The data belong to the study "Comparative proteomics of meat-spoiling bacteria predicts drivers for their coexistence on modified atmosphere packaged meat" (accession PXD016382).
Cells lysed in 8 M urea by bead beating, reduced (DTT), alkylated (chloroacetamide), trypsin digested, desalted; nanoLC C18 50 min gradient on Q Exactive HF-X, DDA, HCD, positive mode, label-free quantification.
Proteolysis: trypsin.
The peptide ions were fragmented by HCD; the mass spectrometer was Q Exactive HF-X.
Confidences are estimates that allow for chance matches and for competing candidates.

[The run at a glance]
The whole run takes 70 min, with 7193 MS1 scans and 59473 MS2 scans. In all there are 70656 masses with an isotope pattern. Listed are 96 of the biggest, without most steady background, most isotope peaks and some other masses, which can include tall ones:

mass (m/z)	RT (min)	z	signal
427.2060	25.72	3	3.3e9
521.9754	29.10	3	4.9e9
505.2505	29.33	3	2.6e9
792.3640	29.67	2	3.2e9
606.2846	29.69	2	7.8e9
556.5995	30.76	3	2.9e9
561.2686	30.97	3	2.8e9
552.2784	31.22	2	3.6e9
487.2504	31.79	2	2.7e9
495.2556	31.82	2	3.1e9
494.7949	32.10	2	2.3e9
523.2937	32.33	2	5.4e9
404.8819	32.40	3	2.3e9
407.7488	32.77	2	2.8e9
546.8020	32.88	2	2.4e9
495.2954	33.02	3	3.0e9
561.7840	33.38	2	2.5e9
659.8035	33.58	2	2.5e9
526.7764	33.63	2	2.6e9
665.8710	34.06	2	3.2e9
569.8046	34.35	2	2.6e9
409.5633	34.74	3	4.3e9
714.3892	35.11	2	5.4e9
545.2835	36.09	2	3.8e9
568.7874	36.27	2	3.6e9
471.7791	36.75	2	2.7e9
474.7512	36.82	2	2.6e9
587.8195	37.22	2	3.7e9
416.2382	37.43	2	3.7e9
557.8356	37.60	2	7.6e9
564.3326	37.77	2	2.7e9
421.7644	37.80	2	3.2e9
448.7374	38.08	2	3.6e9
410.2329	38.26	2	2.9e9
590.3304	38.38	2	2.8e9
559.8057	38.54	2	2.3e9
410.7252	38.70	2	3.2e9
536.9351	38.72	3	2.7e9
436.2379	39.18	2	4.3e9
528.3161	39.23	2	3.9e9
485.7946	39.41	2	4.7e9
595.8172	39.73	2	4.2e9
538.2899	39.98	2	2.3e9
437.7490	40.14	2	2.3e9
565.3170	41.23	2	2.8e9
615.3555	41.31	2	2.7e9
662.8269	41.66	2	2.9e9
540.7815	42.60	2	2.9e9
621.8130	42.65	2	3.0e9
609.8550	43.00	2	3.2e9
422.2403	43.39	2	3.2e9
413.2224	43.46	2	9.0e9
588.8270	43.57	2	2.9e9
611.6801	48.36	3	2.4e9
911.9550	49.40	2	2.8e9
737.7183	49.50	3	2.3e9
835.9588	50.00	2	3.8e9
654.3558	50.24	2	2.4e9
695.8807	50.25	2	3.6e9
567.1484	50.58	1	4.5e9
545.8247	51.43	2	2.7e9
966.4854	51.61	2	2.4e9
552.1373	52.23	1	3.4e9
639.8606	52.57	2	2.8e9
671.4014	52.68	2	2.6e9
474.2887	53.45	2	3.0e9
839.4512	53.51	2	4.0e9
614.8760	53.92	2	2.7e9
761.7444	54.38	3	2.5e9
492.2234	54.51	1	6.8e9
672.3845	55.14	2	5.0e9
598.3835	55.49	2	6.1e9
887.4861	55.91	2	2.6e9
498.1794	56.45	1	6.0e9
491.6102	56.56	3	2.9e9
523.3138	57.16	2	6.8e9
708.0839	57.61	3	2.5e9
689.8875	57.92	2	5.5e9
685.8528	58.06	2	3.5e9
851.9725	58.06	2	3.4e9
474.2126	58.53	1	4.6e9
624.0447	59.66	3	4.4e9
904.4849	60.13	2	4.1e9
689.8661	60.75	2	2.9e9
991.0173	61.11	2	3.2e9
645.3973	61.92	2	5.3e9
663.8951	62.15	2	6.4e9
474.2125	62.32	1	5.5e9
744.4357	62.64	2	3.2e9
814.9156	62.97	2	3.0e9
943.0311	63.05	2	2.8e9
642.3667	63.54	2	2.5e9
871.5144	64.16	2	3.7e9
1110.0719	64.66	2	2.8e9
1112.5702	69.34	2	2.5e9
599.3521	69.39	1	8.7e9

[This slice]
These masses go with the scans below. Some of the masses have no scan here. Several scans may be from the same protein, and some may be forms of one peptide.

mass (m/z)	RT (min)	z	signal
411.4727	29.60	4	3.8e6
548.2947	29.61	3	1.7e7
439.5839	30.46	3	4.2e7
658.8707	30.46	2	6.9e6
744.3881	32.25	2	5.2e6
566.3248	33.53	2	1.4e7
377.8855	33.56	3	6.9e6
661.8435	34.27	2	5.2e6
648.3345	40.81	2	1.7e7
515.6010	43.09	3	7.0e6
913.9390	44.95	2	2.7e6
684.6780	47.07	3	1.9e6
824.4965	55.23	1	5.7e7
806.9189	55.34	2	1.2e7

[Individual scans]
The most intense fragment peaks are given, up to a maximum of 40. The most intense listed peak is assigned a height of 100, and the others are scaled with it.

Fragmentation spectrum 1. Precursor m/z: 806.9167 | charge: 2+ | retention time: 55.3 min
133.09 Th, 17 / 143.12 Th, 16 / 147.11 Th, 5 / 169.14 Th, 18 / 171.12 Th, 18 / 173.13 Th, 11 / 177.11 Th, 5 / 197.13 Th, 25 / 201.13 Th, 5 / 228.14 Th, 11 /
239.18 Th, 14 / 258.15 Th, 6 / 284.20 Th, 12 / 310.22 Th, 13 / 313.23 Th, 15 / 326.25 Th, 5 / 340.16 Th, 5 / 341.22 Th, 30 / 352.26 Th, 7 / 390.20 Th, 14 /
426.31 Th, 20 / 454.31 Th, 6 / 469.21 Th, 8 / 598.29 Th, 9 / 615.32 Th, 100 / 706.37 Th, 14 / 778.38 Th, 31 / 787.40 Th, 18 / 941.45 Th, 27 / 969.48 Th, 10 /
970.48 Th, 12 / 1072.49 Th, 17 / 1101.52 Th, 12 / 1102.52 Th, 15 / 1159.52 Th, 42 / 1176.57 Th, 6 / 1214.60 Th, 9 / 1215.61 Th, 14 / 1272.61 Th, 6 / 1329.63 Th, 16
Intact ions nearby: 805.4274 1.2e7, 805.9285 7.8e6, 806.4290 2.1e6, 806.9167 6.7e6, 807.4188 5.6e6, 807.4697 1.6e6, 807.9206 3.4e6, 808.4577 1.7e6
Peak identities:
147.11 → y1 +K
390.20 → y3 +NE
615.32 → y5 +PQ
778.38 → y6 +Y
941.45 → y7 +Y
1072.49 → y8 +M
1159.52 → y9 +S
1272.61 → y10 +L
1329.63 → y11 +G
171.12 → b2 +GL
284.20 → b3 +L
341.22 → b4 +G
454.31 → b5 +L
258.15 → y2-H2O
598.29 → y5-NH3
143.12 → a2
313.23 → a4
426.31 → a5
173.13 → LS-CO internal
201.13 → LS internal
340.16 → PQN internal
469.21 → PQNE internal
Assignment: GLLGLSMYYPQNEK, very strong, 99%
Protein: Peptide ABC transporter substrate-binding protein (CKN69_08225, A0A2R7ZZ86)

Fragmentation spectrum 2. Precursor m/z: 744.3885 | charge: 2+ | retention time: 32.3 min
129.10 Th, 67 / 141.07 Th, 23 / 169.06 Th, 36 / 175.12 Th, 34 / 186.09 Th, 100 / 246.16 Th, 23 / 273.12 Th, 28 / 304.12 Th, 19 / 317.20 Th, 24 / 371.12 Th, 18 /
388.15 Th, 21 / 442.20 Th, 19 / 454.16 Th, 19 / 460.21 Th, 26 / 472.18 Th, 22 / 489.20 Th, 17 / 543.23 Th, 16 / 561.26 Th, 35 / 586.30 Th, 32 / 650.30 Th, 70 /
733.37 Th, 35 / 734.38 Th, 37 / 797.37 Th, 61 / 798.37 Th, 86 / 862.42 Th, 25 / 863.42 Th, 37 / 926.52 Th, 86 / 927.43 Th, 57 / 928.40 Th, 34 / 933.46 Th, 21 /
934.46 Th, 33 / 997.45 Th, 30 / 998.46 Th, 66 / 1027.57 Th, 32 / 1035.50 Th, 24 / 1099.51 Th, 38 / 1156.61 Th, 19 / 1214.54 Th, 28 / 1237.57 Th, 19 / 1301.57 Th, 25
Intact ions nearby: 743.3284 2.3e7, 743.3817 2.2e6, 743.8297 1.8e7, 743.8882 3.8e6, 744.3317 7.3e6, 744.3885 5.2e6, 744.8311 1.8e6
Peak identities:
175.12 → y1 +R
926.52 → y8
1027.57 → y9 +T
1156.61 → y10 +E
460.21 → b4
561.26 → b5 +T
442.20 → b4-H2O
Assignment: SDKETPLANENIR at M+1, strong, 85% / another sequence or form, very weak, 15%
Protein: Peptide ABC transporter substrate-binding protein (CKN69_08225, A0A2R7ZZ86)

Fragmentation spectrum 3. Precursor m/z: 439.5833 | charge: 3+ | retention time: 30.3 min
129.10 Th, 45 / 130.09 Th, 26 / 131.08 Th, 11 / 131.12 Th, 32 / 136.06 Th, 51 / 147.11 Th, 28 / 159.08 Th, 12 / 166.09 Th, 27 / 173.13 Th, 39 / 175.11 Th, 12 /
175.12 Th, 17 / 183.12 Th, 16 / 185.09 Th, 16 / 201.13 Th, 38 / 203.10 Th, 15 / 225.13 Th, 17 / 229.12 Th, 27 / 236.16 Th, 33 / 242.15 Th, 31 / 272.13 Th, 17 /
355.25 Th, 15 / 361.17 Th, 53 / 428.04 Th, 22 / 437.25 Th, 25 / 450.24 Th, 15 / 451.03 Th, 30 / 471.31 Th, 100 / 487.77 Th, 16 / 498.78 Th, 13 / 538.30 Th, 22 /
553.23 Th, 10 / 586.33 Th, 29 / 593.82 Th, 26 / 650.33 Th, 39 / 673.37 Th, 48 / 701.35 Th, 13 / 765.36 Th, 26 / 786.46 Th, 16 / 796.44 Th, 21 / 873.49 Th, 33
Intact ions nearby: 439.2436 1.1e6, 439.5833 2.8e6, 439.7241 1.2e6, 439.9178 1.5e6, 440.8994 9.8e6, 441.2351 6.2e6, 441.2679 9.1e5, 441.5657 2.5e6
Peak identities:
471.31 → y4
236.16 → y4 2+
586.33 → y5 +D
673.37 → y6 +S
786.46 → y7 +L
873.49 → y8 +S
437.25 → y8 2+
487.77 → y9 2+ +T
538.30 → y10 2+ +T
242.15 → b2 +IQ
593.82 → y11-NH3 2+
225.13 → b2-NH3
Assignment: IQTTSLSDPAKR, very strong, 99%
Protein: Peptide ABC transporter substrate-binding protein (CKN69_08225, A0A2R7ZZ86)

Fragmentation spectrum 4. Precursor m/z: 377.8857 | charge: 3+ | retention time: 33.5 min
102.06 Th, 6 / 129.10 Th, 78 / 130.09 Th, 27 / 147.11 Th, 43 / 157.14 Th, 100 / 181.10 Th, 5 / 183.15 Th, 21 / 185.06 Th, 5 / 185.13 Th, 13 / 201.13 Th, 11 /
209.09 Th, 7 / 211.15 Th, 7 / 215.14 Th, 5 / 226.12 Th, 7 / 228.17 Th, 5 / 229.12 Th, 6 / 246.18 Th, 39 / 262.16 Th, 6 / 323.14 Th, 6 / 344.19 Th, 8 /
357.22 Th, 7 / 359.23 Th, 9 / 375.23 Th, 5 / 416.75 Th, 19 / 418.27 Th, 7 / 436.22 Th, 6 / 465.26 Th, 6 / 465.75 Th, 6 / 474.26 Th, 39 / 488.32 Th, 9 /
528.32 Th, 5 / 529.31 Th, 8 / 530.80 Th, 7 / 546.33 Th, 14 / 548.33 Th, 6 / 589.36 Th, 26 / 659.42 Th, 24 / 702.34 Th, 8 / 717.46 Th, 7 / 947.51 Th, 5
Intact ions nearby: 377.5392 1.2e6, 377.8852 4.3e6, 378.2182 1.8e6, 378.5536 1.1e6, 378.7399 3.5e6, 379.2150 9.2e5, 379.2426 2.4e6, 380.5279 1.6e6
Peak identities:
147.11 → y1 +K
246.18 → y2 +V
375.23 → y3 +E
488.32 → y4 +L
589.36 → y5 +T
717.46 → y6 +K
359.23 → y6 2+
416.75 → y7 2+ +D
947.51 → y8 +D
474.26 → y8 2+
530.80 → y9 2+ +I
185.13 → b2 +AI
129.10 → y1-H2O
130.09 → y1-NH3
228.17 → y2-H2O
357.22 → y3-H2O
465.26 → y8-H2O 2+
465.75 → y8-NH3 2+
157.14 → a2
201.13 → ID-CO internal
215.14 → TL internal
229.12 → ID internal
344.19 → TLE internal
102.06 → imm(E)
Assignment: AIDDKTLEVK, very strong, 99%
Protein: Peptide ABC transporter substrate-binding protein (CKN69_08225, A0A2R7ZZ86)

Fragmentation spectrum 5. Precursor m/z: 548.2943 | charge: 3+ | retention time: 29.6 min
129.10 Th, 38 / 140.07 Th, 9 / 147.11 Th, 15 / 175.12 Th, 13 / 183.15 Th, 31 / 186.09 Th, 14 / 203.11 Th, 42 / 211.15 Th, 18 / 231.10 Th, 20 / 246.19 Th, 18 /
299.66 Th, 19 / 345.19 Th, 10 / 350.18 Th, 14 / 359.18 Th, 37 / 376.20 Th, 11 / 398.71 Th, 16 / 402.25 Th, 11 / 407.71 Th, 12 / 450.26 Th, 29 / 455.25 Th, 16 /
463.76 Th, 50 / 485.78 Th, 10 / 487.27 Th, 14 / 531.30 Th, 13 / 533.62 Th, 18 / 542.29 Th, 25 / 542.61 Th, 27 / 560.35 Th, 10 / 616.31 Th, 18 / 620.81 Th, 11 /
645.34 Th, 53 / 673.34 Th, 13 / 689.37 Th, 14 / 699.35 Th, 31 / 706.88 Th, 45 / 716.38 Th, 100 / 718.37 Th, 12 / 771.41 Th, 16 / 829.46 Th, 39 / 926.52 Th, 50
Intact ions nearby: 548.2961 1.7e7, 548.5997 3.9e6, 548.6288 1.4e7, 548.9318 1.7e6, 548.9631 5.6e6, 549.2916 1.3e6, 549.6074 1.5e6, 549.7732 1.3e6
Peak identities:
175.12 → y1 +R
402.25 → y3 +NI
531.30 → y4 +E
645.34 → y5 +N
716.38 → y6 +A
829.46 → y7 +L
926.52 → y8 +P
463.76 → y8 2+
487.27 → b4
616.31 → b5 +E
407.71 → b7 2+ +TP
299.66 → b5-H2O 2+
699.35 → b6-H2O
350.18 → b6-H2O 2+
398.71 → b7-H2O 2+
455.25 → b8-H2O 2+
542.29 → parent-H2O 3+
183.15 → PL-CO internal
186.09 → AN internal
203.11 → ET-CO internal
211.15 → PL internal
231.10 → ET internal
Assignment: RSDKETPLANENIR, very strong, 99%
Protein: Peptide ABC transporter substrate-binding protein (CKN69_08225, A0A2R7ZZ86)

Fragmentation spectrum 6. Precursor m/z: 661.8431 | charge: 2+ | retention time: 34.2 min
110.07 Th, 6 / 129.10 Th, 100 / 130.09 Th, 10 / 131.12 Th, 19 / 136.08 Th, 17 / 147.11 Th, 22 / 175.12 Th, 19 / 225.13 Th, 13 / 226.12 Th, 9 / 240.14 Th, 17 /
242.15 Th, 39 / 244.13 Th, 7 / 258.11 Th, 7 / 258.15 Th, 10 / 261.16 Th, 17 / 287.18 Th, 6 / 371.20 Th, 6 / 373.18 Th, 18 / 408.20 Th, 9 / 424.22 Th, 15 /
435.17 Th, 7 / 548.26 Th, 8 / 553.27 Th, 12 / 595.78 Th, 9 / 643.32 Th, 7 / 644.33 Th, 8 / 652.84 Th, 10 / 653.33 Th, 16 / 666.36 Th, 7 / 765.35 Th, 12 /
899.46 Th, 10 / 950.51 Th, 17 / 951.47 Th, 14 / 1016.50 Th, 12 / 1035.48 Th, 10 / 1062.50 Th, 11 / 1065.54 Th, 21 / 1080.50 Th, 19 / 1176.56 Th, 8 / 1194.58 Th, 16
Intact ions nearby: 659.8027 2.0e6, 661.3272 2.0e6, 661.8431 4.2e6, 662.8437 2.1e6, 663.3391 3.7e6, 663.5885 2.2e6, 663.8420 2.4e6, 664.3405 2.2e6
Peak identities:
147.11 → y1 +K
261.16 → y2 +N
424.22 → y3 +Y
553.27 → y4 +E
666.36 → y5 +L
950.51 → y8 +GNL
1065.54 → y9 +N(deam)
1194.58 → y10 +E
258.15 → b2 +KE
373.18 → b3 +N(deam)
899.46 → b8
129.10 → y1-H2O
130.09 → y1-NH3
244.13 → y2-NH3
240.14 → b2-H2O
652.84 → parent-H2O 2+
653.33 → parent-NH3 2+
136.08 → imm(Y)
Assignment: KEN(deam)GNLLEYNK, very strong, 99%
Protein: Peptide ABC transporter substrate-binding protein (CKN69_08225, A0A2R7ZZ86)

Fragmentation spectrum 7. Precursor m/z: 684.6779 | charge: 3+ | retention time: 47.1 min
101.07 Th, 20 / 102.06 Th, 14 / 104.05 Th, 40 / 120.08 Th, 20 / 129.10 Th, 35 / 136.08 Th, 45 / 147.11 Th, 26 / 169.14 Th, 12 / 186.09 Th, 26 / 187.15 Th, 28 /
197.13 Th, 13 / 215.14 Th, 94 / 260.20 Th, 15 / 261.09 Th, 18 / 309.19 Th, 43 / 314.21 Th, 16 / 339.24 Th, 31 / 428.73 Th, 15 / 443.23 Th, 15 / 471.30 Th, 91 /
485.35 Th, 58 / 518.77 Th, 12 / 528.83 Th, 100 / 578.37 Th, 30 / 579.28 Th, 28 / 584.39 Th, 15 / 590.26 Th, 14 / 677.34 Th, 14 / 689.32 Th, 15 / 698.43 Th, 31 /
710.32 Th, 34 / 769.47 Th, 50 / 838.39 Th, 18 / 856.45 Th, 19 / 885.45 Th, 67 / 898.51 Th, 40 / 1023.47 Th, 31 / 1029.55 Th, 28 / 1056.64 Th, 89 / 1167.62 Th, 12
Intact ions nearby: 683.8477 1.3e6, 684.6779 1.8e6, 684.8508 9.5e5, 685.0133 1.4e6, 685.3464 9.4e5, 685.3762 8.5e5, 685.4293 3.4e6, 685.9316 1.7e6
Peak identities:
147.11 → y1 +K
260.20 → y2 +L
471.30 → y4 +PN
584.39 → y5 +L
698.43 → y6 +N
769.47 → y7 +A
898.51 → y8 +E
1029.55 → y9 +M
579.28 → b5
710.32 → b6 +M
838.39 → b7 +Q
1023.47 → b9 +GQ
129.10 → y1-H2O
101.07 → imm(Q)
102.06 → imm(E)
104.05 → imm(M)
120.08 → imm(F)
Assignment: KSSEFMQGQMEANLPNLK, very strong, 99%
Protein: Peptide ABC transporter substrate-binding protein (CKN69_08225, A0A2R7ZZ86)

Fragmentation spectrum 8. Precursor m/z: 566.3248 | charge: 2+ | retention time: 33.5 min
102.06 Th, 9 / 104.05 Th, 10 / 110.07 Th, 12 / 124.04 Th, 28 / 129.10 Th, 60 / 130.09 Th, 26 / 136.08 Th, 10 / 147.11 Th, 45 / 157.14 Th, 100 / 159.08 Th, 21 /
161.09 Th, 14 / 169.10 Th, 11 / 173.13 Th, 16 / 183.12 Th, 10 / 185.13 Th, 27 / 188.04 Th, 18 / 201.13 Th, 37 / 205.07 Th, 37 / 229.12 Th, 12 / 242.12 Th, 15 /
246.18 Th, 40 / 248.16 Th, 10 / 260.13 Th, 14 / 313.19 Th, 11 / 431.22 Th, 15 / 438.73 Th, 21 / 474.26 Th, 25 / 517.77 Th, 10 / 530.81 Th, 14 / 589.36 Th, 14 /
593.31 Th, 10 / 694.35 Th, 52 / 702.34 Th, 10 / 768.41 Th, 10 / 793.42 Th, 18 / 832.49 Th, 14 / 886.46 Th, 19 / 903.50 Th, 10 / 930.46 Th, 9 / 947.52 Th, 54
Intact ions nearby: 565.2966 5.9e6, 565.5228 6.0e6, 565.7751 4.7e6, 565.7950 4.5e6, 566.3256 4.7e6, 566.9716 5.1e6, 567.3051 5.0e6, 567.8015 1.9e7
The same neutral mass as scan 4, in a different charge state and at about the same time. Recurring here: that scan's b2, y1, y2, y5, y8, y8 2+ and y9 2+.
Peak identities:
147.11 → y1 +K
246.18 → y2 +V
589.36 → y5 +TLE
832.49 → y7 +DK
947.52 → y8 +D
474.26 → y8 2+
530.81 → y9 2+ +I
185.13 → b2 +AI
886.46 → b8
129.10 → y1-H2O
130.09 → y1-NH3
157.14 → a2
201.13 → ID-CO internal
229.12 → ID internal
102.06 → imm(E)
Assignment: AIDDKTLEVK, very strong, 99%
Protein: Peptide ABC transporter substrate-binding protein (CKN69_08225, A0A2R7ZZ86)

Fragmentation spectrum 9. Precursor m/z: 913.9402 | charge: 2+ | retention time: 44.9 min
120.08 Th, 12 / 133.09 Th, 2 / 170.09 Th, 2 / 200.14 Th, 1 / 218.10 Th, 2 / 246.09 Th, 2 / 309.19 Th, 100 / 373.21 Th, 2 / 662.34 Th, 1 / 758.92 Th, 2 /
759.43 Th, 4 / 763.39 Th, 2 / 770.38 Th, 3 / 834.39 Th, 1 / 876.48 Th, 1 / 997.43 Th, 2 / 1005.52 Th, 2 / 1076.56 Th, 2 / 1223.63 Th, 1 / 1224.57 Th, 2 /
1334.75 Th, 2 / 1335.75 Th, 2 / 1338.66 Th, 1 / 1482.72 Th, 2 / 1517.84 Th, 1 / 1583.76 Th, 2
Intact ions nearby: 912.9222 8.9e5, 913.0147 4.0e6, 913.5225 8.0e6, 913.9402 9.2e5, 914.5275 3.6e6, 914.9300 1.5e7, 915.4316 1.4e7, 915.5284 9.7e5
Peak identities:
997.43 → y8
1224.57 → y10 +NL
Assignment: ETSTALNLYDNDSIDR, weak, 60% / another sequence or form, weak, 40%
Protein: Peptide ABC transporter substrate-binding protein (CKN69_08225, A0A2R7ZZ86), if the peptide is right

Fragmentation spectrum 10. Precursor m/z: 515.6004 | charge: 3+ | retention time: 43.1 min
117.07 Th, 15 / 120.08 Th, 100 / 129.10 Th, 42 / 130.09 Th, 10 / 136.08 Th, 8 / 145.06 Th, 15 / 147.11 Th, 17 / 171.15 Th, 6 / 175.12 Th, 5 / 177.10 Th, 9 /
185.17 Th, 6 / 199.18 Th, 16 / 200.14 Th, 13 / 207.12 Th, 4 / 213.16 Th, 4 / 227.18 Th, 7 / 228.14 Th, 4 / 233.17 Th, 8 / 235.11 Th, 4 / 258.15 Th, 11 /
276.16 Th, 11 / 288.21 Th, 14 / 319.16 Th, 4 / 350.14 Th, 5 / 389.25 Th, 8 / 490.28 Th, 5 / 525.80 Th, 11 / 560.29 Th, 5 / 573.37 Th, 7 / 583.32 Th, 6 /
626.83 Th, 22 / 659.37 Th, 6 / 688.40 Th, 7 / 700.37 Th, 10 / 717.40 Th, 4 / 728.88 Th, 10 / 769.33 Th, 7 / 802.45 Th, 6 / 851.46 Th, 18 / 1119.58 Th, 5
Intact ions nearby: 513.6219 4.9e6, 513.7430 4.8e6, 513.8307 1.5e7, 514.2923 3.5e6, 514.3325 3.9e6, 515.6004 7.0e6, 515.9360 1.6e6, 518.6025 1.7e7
Peak identities:
147.11 → y1 +K
276.16 → y2 +E
389.25 → y3 +L
573.37 → y5 +AL
688.40 → y6 +D
851.46 → y7 +Y
490.28 → y8 2+ +K
525.80 → y9 2+ +A
583.32 → y10 2+ +D
626.83 → y11 2+ +S
700.37 → y12 2+ +F
728.88 → y13 2+ +G
145.06 → b2 +SG
129.10 → y1-H2O
130.09 → y1-NH3
258.15 → y2-H2O
117.07 → a2
199.18 → LL-CO internal
200.14 → AK internal
207.12 → FS-CO internal
227.18 → LL internal
235.11 → FS internal
350.14 → FSD internal
120.08 → imm(F)
136.08 → imm(Y)
Assignment: SGFSDAKYDALLEK at M+1, very strong, 99%
Protein: Peptide ABC transporter substrate-binding protein (CKN69_08225, A0A2R7ZZ86)

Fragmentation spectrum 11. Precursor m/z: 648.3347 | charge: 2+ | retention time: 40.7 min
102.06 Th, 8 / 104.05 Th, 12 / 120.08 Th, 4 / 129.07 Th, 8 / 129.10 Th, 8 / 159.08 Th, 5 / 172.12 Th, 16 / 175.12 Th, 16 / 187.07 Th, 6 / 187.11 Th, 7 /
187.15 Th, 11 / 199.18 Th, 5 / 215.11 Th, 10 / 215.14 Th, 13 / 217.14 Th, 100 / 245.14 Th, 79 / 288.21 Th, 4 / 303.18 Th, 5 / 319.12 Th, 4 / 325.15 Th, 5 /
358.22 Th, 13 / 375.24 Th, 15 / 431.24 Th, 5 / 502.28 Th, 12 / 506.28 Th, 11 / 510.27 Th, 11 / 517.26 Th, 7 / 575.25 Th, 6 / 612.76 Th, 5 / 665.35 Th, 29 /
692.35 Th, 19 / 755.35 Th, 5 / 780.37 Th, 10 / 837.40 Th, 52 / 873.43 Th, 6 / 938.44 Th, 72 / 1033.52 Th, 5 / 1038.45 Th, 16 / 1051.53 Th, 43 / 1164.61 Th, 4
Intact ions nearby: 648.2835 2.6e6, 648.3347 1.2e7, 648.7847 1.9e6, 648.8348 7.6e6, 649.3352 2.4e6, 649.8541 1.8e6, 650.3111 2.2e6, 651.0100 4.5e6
Peak identities:
175.12 → y1 +R
303.18 → y2 +Q
431.24 → y3 +Q
502.28 → y4 +A
665.35 → y5 +Y
780.37 → y6 +D
837.40 → y7 +G
938.44 → y8 +T
1051.53 → y9 +L
1164.61 → y10 +L
245.14 → b2 +ML
358.22 → b3 +L
1033.52 → y9-H2O
517.26 → y9-H2O 2+
217.14 → a2
159.08 → TG internal
187.15 → LT-CO internal
215.14 → LT internal
104.05 → imm(M)
Assignment: MLLTGDYAQQR, very strong, 99%
Protein: Peptide ABC transporter substrate-binding protein (CKN69_08225, A0A2R7ZZ86)

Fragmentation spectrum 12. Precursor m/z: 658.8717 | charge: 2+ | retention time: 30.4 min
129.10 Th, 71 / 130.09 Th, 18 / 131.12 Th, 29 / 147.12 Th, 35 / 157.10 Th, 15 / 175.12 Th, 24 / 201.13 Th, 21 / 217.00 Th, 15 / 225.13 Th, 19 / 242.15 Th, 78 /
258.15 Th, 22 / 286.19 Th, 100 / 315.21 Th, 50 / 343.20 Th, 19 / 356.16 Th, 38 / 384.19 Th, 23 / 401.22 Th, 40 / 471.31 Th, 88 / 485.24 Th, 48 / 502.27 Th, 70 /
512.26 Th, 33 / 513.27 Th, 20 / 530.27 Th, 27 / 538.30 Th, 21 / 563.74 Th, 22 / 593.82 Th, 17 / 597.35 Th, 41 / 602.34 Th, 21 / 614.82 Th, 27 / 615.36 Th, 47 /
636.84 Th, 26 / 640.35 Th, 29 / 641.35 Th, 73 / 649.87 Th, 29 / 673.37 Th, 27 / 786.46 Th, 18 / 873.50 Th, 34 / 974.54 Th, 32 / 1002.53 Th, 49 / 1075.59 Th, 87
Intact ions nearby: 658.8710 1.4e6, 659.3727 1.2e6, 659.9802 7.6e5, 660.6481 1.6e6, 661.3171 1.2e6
The same neutral mass as scan 3, in a different charge state and at about the same time. Shared peaks include that scan's b2, y4, y6, y7, y8 and y10 2+.
Peak identities:
175.12 → y1 +R
471.31 → y4 +PAK
673.37 → y6 +SD
786.46 → y7 +L
873.50 → y8 +S
974.54 → y9 +T
1075.59 → y10 +T
538.30 → y10 2+
242.15 → b2 +IQ
343.20 → b3 +T
286.19 → y2-NH3
593.82 → y11-NH3 2+
225.13 → b2-NH3
513.27 → b5-H2O
315.21 → a3
649.87 → parent-H2O 2+
201.13 → SL internal
Assignment: IQTTSLSDPAKR, very strong, 99%
Protein: Peptide ABC transporter substrate-binding protein (CKN69_08225, A0A2R7ZZ86)

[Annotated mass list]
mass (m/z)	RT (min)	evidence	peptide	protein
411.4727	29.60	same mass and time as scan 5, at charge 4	RSDKETPLANENIR	Peptide ABC transporter substrate-binding protein (A0A2R7ZZ86)
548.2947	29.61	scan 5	RSDKETPLANENIR	Peptide ABC transporter substrate-binding protein (A0A2R7ZZ86)
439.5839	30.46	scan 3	IQTTSLSDPAKR	Peptide ABC transporter substrate-binding protein (A0A2R7ZZ86)
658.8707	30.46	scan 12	IQTTSLSDPAKR	Peptide ABC transporter substrate-binding protein (A0A2R7ZZ86)
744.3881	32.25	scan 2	SDKETPLANENIR at M+1	Peptide ABC transporter substrate-binding protein (A0A2R7ZZ86)
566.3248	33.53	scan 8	AIDDKTLEVK	Peptide ABC transporter substrate-binding protein (A0A2R7ZZ86)
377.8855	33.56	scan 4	AIDDKTLEVK	Peptide ABC transporter substrate-binding protein (A0A2R7ZZ86)
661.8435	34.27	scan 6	KEN(deam)GNLLEYNK	Peptide ABC transporter substrate-binding protein (A0A2R7ZZ86)
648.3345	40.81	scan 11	MLLTGDYAQQR	Peptide ABC transporter substrate-binding protein (A0A2R7ZZ86)
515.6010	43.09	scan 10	SGFSDAKYDALLEK at M+1	Peptide ABC transporter substrate-binding protein (A0A2R7ZZ86)
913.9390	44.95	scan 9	ETSTALNLYDNDSIDR (uncertain)	Peptide ABC transporter substrate-binding protein (A0A2R7ZZ86), if the peptide is right
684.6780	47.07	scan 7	KSSEFMQGQMEANLPNLK	Peptide ABC transporter substrate-binding protein (A0A2R7ZZ86)
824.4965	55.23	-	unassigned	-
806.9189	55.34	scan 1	GLLGLSMYYPQNEK	Peptide ABC transporter substrate-binding protein (A0A2R7ZZ86)

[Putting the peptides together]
- Scans 1, 2, 3, 4, 5, 6, 7, 8, 10, 11 and 12: 9 peptides of Peptide ABC transporter substrate-binding protein (CKN69_08225, A0A2R7ZZ86). These scans cover residues 174-183, 193-206, 282-292, 315-328, 372-382, 415-432 and 482-507 of its 562 residues. Scan 9 may belong here too.